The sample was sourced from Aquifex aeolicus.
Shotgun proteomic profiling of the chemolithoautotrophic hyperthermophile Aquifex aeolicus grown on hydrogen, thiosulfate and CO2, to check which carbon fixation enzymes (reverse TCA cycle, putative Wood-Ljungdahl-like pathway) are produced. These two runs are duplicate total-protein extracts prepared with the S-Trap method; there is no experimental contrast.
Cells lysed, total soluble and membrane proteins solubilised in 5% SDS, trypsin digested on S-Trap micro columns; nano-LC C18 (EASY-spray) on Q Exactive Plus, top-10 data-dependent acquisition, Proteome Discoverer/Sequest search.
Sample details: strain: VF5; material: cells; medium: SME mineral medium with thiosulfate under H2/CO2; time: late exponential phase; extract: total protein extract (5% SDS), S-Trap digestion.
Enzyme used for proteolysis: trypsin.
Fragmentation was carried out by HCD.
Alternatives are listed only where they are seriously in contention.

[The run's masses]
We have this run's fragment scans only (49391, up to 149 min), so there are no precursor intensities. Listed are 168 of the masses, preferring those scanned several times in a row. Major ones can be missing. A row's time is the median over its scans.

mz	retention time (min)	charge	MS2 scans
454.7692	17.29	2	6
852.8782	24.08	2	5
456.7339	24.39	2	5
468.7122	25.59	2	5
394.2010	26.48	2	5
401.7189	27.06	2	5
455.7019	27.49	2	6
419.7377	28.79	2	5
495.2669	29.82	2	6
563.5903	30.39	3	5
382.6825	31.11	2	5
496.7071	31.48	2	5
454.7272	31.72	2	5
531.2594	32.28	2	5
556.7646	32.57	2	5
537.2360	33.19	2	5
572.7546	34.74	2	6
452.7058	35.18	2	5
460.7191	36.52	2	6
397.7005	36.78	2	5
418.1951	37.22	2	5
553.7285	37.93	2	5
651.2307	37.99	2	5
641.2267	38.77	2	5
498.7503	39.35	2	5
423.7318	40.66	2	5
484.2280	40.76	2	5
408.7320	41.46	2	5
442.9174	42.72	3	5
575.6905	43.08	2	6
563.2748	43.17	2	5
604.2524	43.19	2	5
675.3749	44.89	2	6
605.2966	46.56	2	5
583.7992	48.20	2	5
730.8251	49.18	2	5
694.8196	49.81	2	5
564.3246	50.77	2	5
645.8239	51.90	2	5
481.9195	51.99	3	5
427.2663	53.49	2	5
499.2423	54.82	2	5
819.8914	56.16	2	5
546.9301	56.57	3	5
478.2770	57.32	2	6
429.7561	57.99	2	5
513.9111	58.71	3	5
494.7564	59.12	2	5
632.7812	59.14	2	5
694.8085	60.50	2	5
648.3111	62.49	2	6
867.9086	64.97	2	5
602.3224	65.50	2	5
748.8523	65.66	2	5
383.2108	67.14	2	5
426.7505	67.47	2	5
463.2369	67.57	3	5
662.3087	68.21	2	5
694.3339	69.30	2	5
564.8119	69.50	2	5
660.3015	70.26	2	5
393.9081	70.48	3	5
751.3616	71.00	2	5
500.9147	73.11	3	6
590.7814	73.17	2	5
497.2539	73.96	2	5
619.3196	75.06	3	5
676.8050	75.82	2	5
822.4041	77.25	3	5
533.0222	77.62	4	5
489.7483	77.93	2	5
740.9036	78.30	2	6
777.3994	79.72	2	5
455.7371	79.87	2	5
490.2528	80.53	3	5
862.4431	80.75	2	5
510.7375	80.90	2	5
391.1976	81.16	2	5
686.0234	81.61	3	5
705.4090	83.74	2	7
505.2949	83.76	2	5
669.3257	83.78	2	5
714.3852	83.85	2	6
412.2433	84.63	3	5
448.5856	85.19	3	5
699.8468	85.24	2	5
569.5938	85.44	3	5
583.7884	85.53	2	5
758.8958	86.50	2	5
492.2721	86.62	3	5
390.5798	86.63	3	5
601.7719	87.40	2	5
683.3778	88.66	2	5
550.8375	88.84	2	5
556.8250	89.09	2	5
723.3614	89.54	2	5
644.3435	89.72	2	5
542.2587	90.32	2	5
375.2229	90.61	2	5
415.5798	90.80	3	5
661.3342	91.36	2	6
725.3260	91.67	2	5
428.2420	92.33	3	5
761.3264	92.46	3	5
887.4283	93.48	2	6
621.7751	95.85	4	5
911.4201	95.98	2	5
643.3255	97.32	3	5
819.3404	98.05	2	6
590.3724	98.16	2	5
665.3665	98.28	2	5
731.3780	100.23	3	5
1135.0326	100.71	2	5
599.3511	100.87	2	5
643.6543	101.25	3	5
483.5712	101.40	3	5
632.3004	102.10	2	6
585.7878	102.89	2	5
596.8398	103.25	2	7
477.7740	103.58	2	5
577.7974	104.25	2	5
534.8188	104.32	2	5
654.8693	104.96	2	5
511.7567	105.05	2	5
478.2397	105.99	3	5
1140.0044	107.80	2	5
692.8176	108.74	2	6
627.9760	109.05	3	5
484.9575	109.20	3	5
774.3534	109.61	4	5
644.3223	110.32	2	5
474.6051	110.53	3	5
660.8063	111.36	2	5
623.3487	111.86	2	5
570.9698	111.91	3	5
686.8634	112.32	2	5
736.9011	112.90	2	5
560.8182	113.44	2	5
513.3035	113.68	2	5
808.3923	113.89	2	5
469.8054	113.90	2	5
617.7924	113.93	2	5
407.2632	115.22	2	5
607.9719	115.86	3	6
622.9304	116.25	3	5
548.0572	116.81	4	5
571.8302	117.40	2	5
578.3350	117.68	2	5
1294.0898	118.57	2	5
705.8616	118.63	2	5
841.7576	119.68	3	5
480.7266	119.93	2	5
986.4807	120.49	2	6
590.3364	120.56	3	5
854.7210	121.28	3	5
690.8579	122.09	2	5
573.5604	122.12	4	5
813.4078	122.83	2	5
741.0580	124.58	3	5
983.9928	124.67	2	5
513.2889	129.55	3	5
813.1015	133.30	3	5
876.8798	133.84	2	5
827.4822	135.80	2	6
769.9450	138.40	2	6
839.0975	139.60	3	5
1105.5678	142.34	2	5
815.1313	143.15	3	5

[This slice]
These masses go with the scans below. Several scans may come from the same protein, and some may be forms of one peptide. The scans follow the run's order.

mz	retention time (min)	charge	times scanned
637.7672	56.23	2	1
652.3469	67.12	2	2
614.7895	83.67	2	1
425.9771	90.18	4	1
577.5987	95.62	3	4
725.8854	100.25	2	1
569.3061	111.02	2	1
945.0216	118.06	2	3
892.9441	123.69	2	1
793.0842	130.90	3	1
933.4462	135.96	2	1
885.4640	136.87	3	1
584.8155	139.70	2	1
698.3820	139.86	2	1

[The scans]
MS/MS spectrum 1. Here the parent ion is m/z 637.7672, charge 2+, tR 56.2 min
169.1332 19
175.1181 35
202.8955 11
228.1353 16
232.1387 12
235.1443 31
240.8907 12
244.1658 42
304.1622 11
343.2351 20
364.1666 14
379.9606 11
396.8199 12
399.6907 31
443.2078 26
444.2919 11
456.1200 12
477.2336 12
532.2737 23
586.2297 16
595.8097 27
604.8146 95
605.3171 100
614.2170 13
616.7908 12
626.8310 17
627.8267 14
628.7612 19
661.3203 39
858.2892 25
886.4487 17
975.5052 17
Possible peptides:
1. [-17.0265]-QDYSHEDIER (prob. 99%)
Source protein: HD domain-containing protein (aq_1910, O67745)
Ion assignments: y1 +R = 175.1181, y2 +E = 304.1622, y4 +DI = 532.2737, y5 +E = 661.3203, y6²⁺ +H = 399.6907, y7²⁺ +S = 443.2078, b5 = 614.2170, b7 +ED = 858.2892, a5 = 586.2297, precursor-H2O²⁺ = 628.7612

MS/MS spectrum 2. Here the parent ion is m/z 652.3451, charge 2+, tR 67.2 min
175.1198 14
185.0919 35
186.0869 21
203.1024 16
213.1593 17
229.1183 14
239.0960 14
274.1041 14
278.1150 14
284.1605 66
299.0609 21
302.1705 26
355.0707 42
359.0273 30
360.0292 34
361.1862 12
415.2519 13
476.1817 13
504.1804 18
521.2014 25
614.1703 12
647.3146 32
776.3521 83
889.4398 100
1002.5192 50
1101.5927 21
Possible peptides:
1. TTVLLENTAGER (prob. 99%)
Source protein: Probable endonuclease 4 (nfo, O67551)
Ion assignments: y1 +R = 175.1198, y3 +GE = 361.1862, y6 +NTA = 647.3146, y7 +E = 776.3521, y8 +L = 889.4398, y9 +L = 1002.5192, y10 +V = 1101.5927, b2 +TT = 203.1024, b3 +V = 302.1705, b4 +L = 415.2519, b2-H2O = 185.0919, b3-H2O = 284.1605, internal-VL = 213.1593

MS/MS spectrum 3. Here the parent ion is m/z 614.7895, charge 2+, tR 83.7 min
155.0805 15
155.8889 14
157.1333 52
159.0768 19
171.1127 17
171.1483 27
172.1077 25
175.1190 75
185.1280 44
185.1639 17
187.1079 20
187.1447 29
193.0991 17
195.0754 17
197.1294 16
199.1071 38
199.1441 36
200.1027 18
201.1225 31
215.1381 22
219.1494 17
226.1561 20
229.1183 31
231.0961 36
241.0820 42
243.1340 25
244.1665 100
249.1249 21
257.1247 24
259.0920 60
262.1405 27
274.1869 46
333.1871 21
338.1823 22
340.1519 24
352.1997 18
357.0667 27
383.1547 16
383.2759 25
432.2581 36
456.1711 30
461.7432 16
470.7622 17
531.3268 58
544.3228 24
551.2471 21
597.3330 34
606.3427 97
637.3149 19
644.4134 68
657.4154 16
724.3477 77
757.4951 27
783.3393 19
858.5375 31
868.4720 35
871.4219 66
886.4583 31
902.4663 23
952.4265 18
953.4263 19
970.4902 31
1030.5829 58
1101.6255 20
Possible peptides:
1. EEVFSEYTPK (prob. 99%)
Source protein: Probable endonuclease 4 (nfo, O67551)
Ion assignments: y2 +PK = 244.1665, y5 +EYT = 637.3149, y6 +S = 724.3477, y7 +F = 871.4219, y8 +V = 970.4902, b2 +EE = 259.0920, y2-H2O = 226.1561, b2-H2O = 241.0820, b3-H2O = 340.1519, a2 = 231.0961

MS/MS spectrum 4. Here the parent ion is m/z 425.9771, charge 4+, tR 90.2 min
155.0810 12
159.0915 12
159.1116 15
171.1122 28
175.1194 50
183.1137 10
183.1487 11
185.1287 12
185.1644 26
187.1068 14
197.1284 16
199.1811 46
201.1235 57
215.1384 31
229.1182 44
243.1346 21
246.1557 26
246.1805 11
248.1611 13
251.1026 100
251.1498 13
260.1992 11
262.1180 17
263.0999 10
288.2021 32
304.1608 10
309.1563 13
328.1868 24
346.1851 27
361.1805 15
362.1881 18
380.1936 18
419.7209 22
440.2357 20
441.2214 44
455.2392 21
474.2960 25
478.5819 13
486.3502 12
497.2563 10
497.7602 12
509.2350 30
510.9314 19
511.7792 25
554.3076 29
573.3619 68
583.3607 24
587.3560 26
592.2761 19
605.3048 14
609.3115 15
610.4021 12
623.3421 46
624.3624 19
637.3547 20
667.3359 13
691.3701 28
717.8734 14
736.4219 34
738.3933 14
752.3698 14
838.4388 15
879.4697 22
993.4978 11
Possible peptides:
1. GLPPNAELAFHIHER (prob. 99%)
Source protein: Superoxide dismutase [Cu-Zn] 2 (sodC2, O66602)
Ion assignments: y1 +R = 175.1194, y2 +E = 304.1608, y3 +H = 441.2214, y4 +I = 554.3076, y5 +H = 691.3701, y5²⁺ = 346.1851, y6 +F = 838.4388, y6²⁺ = 419.7209, y7²⁺ +A = 455.2392, y8²⁺ +L = 511.7792, y12³⁺ = 478.5819, y13³⁺ +P = 510.9314, b2 +GL = 171.1122, b10-NH3 = 993.4978, internal-PPN = 309.1563, internal-IHE = 380.1936, internal-PPNAE = 509.2350

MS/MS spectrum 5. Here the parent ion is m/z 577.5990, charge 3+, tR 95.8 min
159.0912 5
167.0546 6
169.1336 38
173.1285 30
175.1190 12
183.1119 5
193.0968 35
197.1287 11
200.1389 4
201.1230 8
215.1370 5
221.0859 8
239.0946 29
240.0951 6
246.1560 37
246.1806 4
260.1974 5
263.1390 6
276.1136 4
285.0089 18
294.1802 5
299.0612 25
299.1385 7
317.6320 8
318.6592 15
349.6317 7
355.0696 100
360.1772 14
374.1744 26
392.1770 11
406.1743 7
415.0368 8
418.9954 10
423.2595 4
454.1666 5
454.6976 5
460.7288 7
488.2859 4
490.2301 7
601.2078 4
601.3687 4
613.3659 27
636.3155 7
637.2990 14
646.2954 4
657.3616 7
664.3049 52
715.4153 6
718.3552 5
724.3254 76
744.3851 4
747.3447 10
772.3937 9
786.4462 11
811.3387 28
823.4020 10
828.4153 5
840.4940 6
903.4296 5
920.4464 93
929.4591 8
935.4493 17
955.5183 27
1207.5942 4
Possible peptides: unidentified

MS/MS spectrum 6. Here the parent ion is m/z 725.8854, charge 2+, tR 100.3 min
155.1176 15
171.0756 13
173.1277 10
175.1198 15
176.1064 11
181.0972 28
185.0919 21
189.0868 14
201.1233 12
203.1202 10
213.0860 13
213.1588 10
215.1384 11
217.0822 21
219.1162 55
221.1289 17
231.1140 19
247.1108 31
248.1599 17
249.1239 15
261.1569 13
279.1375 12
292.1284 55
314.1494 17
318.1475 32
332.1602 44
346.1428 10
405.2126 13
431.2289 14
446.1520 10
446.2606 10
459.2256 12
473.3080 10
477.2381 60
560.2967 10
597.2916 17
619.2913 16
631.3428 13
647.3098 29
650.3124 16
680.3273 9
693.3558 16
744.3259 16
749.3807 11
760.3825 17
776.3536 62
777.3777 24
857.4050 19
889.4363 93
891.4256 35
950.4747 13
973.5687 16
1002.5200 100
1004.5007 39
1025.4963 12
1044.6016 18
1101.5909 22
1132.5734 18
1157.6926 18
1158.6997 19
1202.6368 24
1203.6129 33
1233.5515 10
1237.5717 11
Against scan 2, this peptide measures about 147.08 Da heavier. Recurring here: that scan's y1, y6, y7, y8, y9 and y10.
Possible peptides:
1. FTTVLLENTAGER (prob. 90%)
Source protein: Probable endonuclease 4 (nfo, O67551)
Ion assignments: y1 +R = 175.1198, y6 = 647.3098, y7 +E = 776.3536, y8 +L = 889.4363, y9 +L = 1002.5200, y10 +V = 1101.5909, y11 +T = 1202.6368, b2 +FT = 249.1239, b2-H2O = 231.1140, b3-H2O = 332.1602, b4-H2O = 431.2289, a2 = 221.1289

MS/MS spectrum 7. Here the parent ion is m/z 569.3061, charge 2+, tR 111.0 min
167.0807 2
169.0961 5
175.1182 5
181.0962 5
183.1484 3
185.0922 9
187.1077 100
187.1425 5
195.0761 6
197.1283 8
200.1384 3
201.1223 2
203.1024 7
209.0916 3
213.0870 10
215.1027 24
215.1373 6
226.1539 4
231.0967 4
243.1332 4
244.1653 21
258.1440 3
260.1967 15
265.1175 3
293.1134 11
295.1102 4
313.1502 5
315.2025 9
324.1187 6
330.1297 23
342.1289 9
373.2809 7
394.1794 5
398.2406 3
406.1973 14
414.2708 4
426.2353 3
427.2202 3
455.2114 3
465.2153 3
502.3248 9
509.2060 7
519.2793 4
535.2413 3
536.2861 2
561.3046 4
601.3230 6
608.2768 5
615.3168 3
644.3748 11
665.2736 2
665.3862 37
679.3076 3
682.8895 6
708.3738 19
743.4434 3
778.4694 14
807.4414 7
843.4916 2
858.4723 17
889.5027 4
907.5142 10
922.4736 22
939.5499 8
Possible peptides:
1. ETEIYEILK (prob. 99%)
Source protein: HD domain-containing protein (aq_1910, O67745)
Ion assignments: y2 +LK = 260.1967, y3 +I = 373.2809, y4 +E = 502.3248, y5 +Y = 665.3862, y6 +I = 778.4694, y7 +E = 907.5142, b2 +ET = 231.0967, y7-H2O = 889.5027, b2-H2O = 213.0870, b3-H2O = 342.1289, b4-H2O = 455.2114, a2 = 203.1024, internal-EIY = 406.1973, internal-IYEI = 519.2793, internal-EIYE = 535.2413
Further peaks fit a co-eluting peptide: DVDVFM[+15.9949]VAPK (2+), giving b2 = 215.1027, y2 = 244.1653, y3 = 315.2025, b3 = 330.1297, y4 = 414.2708, y5 = 561.3046, y6 = 708.3738, y7 = 807.4414, y8 = 922.4736

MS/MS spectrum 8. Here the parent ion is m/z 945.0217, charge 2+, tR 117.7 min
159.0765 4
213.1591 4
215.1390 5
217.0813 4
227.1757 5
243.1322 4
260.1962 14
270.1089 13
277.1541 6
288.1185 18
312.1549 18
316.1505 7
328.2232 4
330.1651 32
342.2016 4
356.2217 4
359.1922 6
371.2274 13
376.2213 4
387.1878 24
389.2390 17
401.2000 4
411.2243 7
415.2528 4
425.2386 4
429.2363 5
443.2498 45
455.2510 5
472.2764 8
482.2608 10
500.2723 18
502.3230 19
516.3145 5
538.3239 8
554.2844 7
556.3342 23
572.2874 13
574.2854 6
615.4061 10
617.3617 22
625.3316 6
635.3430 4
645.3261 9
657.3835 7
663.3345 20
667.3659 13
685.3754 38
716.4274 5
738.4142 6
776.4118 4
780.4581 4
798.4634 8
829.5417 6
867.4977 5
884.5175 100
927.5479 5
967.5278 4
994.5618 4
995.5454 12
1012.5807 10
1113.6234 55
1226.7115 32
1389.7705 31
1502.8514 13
Possible peptides:
1. ASEVLYITQPAVTQQIK (prob. 99%)
Source protein: Transcriptional regulator (LysR family) (lysR1, O66882)
Ion assignments: y2 +IK = 260.1962, y4 +QQ = 516.3145, y5 +T = 617.3617, y6 +V = 716.4274, y8 +PA = 884.5175, y9 +Q = 1012.5807, y10 +T = 1113.6234, y11 +I = 1226.7115, y12 +Y = 1389.7705, y13 +L = 1502.8514, b2 +AS = 159.0765, b3 +E = 288.1185, b4 +V = 387.1878, b5 +L = 500.2723, b6 +Y = 663.3345, b7 +I = 776.4118, y3-NH3 = 371.2274, y8-NH3 = 867.4977, y9-H2O = 994.5618, y9-NH3 = 995.5454, b3-H2O = 270.1089, b5-H2O = 482.2608, b6-H2O = 645.3261, a4 = 359.1922, a5 = 472.2764, a6 = 635.3430, internal-VL = 213.1591, internal-IT = 215.1390, internal-SE = 217.0813, internal-LY = 277.1541, internal-SEV = 316.1505, internal-EVL = 342.2016, internal-VLY = 376.2213, internal-SEVL = 429.2363, internal-PAVTQQ = 625.3316

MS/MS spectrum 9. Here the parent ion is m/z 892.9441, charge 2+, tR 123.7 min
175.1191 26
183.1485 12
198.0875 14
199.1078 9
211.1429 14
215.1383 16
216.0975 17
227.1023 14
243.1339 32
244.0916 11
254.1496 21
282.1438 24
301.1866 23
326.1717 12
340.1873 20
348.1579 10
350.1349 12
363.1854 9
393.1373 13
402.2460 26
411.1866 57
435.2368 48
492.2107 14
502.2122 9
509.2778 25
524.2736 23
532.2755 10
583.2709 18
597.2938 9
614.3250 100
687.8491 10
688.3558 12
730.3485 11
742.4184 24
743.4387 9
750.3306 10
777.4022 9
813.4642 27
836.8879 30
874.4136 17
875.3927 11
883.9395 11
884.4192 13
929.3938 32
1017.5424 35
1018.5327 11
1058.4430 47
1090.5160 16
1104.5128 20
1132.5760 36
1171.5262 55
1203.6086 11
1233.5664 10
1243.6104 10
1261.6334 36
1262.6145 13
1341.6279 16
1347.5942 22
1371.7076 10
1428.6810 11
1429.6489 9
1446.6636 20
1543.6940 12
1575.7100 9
Possible peptides:
1. [-17.0265]-QGIELEDGFAKPDNIR (prob. 99%)
Source protein: Uncharacterized RNA pseudouridine synthase aq_1464 (aq_1464, O67444)
Ion assignments: y1 +R = 175.1191, y3 +NI = 402.2460, y5 +PD = 614.3250, y6 +K = 742.4184, y7 +A = 813.4642, y9 +GF = 1017.5424, y9²⁺ = 509.2778, y10 +D = 1132.5760, y11 +E = 1261.6334, y12²⁺ +L = 687.8491, b3 +[-17.0265]-QGI = 282.1438, b4 +E = 411.1866, b5 +L = 524.2736, y5-NH3 = 597.2938, y11-H2O = 1243.6104, b7-H2O = 750.3306, a3 = 254.1496, precursor-H2O²⁺ = 883.9395, precursor-NH3²⁺ = 884.4192, internal-IE-CO = 215.1383, internal-IE = 243.1339, y12²⁺ M+1 = 688.3558

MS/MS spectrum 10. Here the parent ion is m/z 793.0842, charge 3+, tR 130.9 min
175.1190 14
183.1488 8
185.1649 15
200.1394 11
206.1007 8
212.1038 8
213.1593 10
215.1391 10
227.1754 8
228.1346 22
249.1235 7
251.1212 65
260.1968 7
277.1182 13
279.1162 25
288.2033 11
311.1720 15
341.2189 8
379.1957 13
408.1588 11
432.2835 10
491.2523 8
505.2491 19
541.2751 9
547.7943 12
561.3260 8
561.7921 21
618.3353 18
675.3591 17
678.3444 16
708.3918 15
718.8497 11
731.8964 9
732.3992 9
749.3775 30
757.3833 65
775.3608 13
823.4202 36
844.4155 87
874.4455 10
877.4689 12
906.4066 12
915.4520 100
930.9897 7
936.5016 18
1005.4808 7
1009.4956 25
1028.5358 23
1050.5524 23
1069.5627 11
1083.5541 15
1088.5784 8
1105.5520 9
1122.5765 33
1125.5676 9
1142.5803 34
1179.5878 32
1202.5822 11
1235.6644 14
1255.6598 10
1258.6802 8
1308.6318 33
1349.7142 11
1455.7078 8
Possible peptides:
1. NPVMVHAPYLLNLASPNEELR (prob. 99%)
Source protein: Probable endonuclease 4 (nfo, O67551)
Ion assignments: y1 +R = 175.1190, y2 +L = 288.2033, y6 = 757.3833, y6²⁺ = 379.1957, y7 +S = 844.4155, y8 +A = 915.4520, y9 +L = 1028.5358, y10 +N = 1142.5803, y11 +L = 1255.6598, b2 +NP = 212.1038, b3 +V = 311.1720, b5 +MV = 541.2751, b6 +H = 678.3444, b7 +A = 749.3775, b9 +PY = 1009.4956, b9²⁺ = 505.2491, b10 +L = 1122.5765, b10²⁺ = 561.7921, b11 +L = 1235.6644, b11²⁺ = 618.3353, b12 +N = 1349.7142, b12²⁺ = 675.3591, b13²⁺ +L = 731.8964, b10-NH3 = 1105.5520, internal-LN-CO = 200.1394, internal-LL = 227.1754, internal-LN = 228.1346, internal-LLN = 341.2189, b13²⁺ M+1 = 732.3992
Further peaks fit a co-eluting peptide: MFEENLDFETALK (2+), giving y2 = 260.1968, b2 = 279.1162, b3 = 408.1588, y4 = 432.2835, y5 = 561.3260, y6 = 708.3918, y7 = 823.4202, y8 = 936.5016, y9 = 1050.5524, y10 = 1179.5878, y11 = 1308.6318, y12 = 1455.7078

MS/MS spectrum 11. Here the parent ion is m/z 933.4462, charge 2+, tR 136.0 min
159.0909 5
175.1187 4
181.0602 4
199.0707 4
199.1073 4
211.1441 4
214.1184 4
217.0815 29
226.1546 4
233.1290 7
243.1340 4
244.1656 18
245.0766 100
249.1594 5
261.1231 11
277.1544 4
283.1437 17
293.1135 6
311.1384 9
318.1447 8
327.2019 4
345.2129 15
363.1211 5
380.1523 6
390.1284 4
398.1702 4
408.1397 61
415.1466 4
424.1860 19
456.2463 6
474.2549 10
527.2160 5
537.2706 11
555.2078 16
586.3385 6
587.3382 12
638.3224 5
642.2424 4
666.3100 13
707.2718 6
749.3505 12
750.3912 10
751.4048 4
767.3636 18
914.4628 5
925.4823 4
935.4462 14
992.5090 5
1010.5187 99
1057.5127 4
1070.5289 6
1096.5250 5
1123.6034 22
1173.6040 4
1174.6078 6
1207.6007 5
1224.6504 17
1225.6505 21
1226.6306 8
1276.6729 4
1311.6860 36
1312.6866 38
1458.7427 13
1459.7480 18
Possible peptides:
1. DEYFSTLPYYIETPK (prob. 99%)
Source protein: Probable endonuclease 4 (nfo, O67551)
Ion assignments: y2 +PK = 244.1656, y3 +T = 345.2129, y4 +E = 474.2549, y5 +I = 587.3382, y8 +PYY = 1010.5187, y9 +L = 1123.6034, y10 +T = 1224.6504, y11 +S = 1311.6860, y12 +F = 1458.7427, b2 +DE = 245.0766, b3 +Y = 408.1397, b4 +F = 555.2078, b5 +S = 642.2424, y2-H2O = 226.1546, y3-H2O = 327.2019, y4-H2O = 456.2463, y8-H2O = 992.5090, b3-H2O = 390.1284, a2 = 217.0815, a4 = 527.2160, internal-TP = 199.1073, internal-LP = 211.1441, internal-PY-CO = 233.1290, internal-IE = 243.1340, internal-YI-CO = 249.1594, internal-PY = 261.1231, internal-YI = 277.1544, internal-YF-CO = 283.1437, internal-EY = 293.1135, internal-YF = 311.1384, internal-YFS = 398.1702, internal-PYY = 424.1860, internal-LPYY = 537.2706, internal-PYYIE = 666.3100, internal-PYYIET = 767.3636, y10 M+1 = 1225.6505, y11 M+1 = 1312.6866, y12 M+1 = 1459.7480

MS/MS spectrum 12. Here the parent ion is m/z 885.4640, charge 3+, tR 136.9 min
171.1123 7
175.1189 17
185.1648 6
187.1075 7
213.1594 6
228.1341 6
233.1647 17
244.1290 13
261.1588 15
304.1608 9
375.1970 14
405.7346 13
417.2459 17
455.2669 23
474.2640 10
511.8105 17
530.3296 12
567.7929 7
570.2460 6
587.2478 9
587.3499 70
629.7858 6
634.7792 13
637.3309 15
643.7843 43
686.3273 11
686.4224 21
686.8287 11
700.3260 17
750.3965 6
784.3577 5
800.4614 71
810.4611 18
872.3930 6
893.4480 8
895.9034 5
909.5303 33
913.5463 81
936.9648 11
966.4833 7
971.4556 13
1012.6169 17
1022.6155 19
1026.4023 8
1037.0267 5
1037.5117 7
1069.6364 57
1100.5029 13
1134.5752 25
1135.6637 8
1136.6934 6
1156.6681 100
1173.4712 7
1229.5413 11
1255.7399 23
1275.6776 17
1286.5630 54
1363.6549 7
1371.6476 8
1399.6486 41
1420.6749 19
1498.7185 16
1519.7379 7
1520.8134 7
Possible peptides:
1. IFTGNSHDVEEGLVSGVLNVGIIER (prob. 99%)
Source protein: Transcriptional regulator (LysR family) (lysR1, O66882)
Ion assignments: y1 +R = 175.1189, y2 +E = 304.1608, y3 +I = 417.2459, y4 +I = 530.3296, y5 +G = 587.3499, y6 +V = 686.4224, y7 +N = 800.4614, y8 +L = 913.5463, y9 +V = 1012.6169, y10 +G = 1069.6364, y11 +S = 1156.6681, y12 +V = 1255.7399, b2 +IF = 261.1588, b8 = 872.3930, b9 +V = 971.4556, b10 +E = 1100.5029, b11 +E = 1229.5413, b12 +G = 1286.5630, b12²⁺ = 643.7843, b13 +L = 1399.6486, b13²⁺ = 700.3260, b14 +V = 1498.7185, b12-H2O²⁺ = 634.7792, a2 = 233.1647, a13 = 1371.6476, internal-GL = 171.1123, internal-LV-CO = 185.1648, internal-VS = 187.1075, internal-LV = 213.1594, internal-LN = 228.1341, internal-VSG = 244.1290
Further peaks fit a co-eluting peptide: GFRPPALAVILVGNDPASEIYVNNK (3+), giving y3 = 375.1970, y4 = 474.2640, y5 = 637.3309, b8 = 810.4611, b9 = 909.5303, y8 = 966.4833, b10 = 1022.6155, y10 = 1134.5752, y12 = 1363.6549, y13 = 1420.6749, y14 = 1519.7379

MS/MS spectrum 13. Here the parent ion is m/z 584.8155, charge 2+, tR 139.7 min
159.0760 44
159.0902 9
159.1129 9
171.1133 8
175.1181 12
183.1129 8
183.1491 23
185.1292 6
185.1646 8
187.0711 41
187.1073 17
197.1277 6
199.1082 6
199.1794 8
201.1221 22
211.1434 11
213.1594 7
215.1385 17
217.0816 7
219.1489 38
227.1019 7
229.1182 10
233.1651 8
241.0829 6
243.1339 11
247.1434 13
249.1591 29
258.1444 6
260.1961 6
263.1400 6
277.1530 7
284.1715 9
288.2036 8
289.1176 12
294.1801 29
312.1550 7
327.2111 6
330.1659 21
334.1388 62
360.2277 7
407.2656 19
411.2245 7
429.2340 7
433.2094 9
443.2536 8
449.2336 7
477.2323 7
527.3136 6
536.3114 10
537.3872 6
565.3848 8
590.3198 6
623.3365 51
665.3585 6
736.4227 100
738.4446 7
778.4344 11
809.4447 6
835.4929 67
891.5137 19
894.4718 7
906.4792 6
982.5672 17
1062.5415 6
Possible peptides:
1. DAFVISELFK (prob. 99%)
Source protein: HD domain-containing protein (aq_1910, O67745)
Ion assignments: y2 +FK = 294.1801, y3 +L = 407.2656, y4 +E = 536.3114, y5 +S = 623.3365, y6 +I = 736.4227, y7 +V = 835.4929, y8 +F = 982.5672, b2 +DA = 187.0711, b3 +F = 334.1388, b4 +V = 433.2094, y2-NH3 = 277.1530, a2 = 159.0760, internal-IS-H2O = 183.1129, internal-VI-CO = 185.1646, internal-IS = 201.1221, internal-VI = 213.1594, internal-EL-CO = 215.1385, internal-SE = 217.0816, internal-FV-CO = 219.1489, internal-EL = 243.1339, internal-FV = 247.1434, internal-ISE-H2O = 312.1550, internal-ISE = 330.1659, internal-FVI = 360.2277, internal-VISE = 429.2340, internal-SELF = 477.2323

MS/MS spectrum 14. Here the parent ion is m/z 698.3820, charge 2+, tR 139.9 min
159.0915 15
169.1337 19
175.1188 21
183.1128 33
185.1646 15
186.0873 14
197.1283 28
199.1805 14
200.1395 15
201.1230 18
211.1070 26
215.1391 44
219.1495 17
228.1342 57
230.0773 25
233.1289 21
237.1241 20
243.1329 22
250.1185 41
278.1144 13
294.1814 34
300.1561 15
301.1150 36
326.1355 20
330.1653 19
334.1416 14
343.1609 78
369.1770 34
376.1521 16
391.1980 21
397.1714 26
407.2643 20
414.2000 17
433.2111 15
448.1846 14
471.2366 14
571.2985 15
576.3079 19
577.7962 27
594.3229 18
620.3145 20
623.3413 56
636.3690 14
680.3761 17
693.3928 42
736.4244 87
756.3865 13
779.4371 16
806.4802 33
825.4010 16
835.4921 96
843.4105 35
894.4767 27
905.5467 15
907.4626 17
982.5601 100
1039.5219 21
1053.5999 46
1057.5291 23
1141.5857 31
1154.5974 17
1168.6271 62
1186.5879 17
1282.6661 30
Compared with scan 13, this peptide measures about 227.13 Da heavier. The peaks in common include scan 13's y2, y3, y5, y6, y7 and y8. Shifted by that mass: that scan's b2 to 414.2000 (b4 here).
Possible peptides:
1. LNDAFVISELFK (prob. 99%)
Source protein: HD domain-containing protein (aq_1910, O67745)
Ion assignments: y2 +FK = 294.1814, y3 +L = 407.2643, y5 +SE = 623.3413, y6 +I = 736.4244, y7 +V = 835.4921, y8 +F = 982.5601, y9 +A = 1053.5999, y10 +D = 1168.6271, y11 +N = 1282.6661, b2 +LN = 228.1342, b3 +D = 343.1609, b4 +A = 414.2000, y10-NH3²⁺ = 576.3079, b2-NH3 = 211.1070, b3-NH3 = 326.1355, b4-NH3 = 397.1714, b7-NH3 = 756.3865, a2 = 200.1395, internal-IS-H2O = 183.1128, internal-IS = 201.1230, internal-EL-CO = 215.1391, internal-ND = 230.0773, internal-EL = 243.1329, internal-NDA = 301.1150, internal-ISE = 330.1653, internal-DAF = 334.1416, internal-DAFV = 433.2111, internal-NDAF = 448.1846
Further peaks fit a co-eluting peptide: GRWENLSPVFVIGGVFSVK (3+), giving y6 = 636.3690, y7 = 693.3928, y8 = 806.4802, b7 = 843.4105, y9 = 905.5467

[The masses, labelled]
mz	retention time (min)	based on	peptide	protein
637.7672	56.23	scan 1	[-17.0265]-QDYSHEDIER	HD domain-containing protein (O67745)
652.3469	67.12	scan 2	TTVLLENTAGER	nfo
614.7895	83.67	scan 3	EEVFSEYTPK	nfo
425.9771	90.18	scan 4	GLPPNAELAFHIHER	sodC2
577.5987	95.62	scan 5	unassigned	-
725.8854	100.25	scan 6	FTTVLLENTAGER	nfo
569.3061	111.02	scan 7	ETEIYEILK	HD domain-containing protein (O67745)
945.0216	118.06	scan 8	ASEVLYITQPAVTQQIK	lysR1
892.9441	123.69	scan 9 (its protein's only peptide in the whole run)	[-17.0265]-QGIELEDGFAKPDNIR	aq_1464 (rests on one peptide)
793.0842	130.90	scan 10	NPVMVHAPYLLNLASPNEELR	nfo
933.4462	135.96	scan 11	DEYFSTLPYYIETPK	nfo
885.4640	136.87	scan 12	IFTGNSHDVEEGLVSGVLNVGIIER	lysR1
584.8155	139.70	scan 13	DAFVISELFK	HD domain-containing protein (O67745)
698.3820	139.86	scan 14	LNDAFVISELFK	HD domain-containing protein (O67745)

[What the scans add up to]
- Scans 1, 7, 13 and 14: 4 peptides of HD domain-containing protein (aq_1910, O67745). These scans cover residues 115-133 and 255-266 of its 371 residues.
- Scans 2, 3, 6, 10 and 11: 5 peptides of Probable endonuclease 4 (nfo, O67551). These scans cover residues 61-81, 127-149 and 247-261 of its 282 residues.
- Scans 8 and 12: 2 peptides of Transcriptional regulator (LysR family) (lysR1, O66882). These scans cover residues 22-38 and 125-149 of its 303 residues.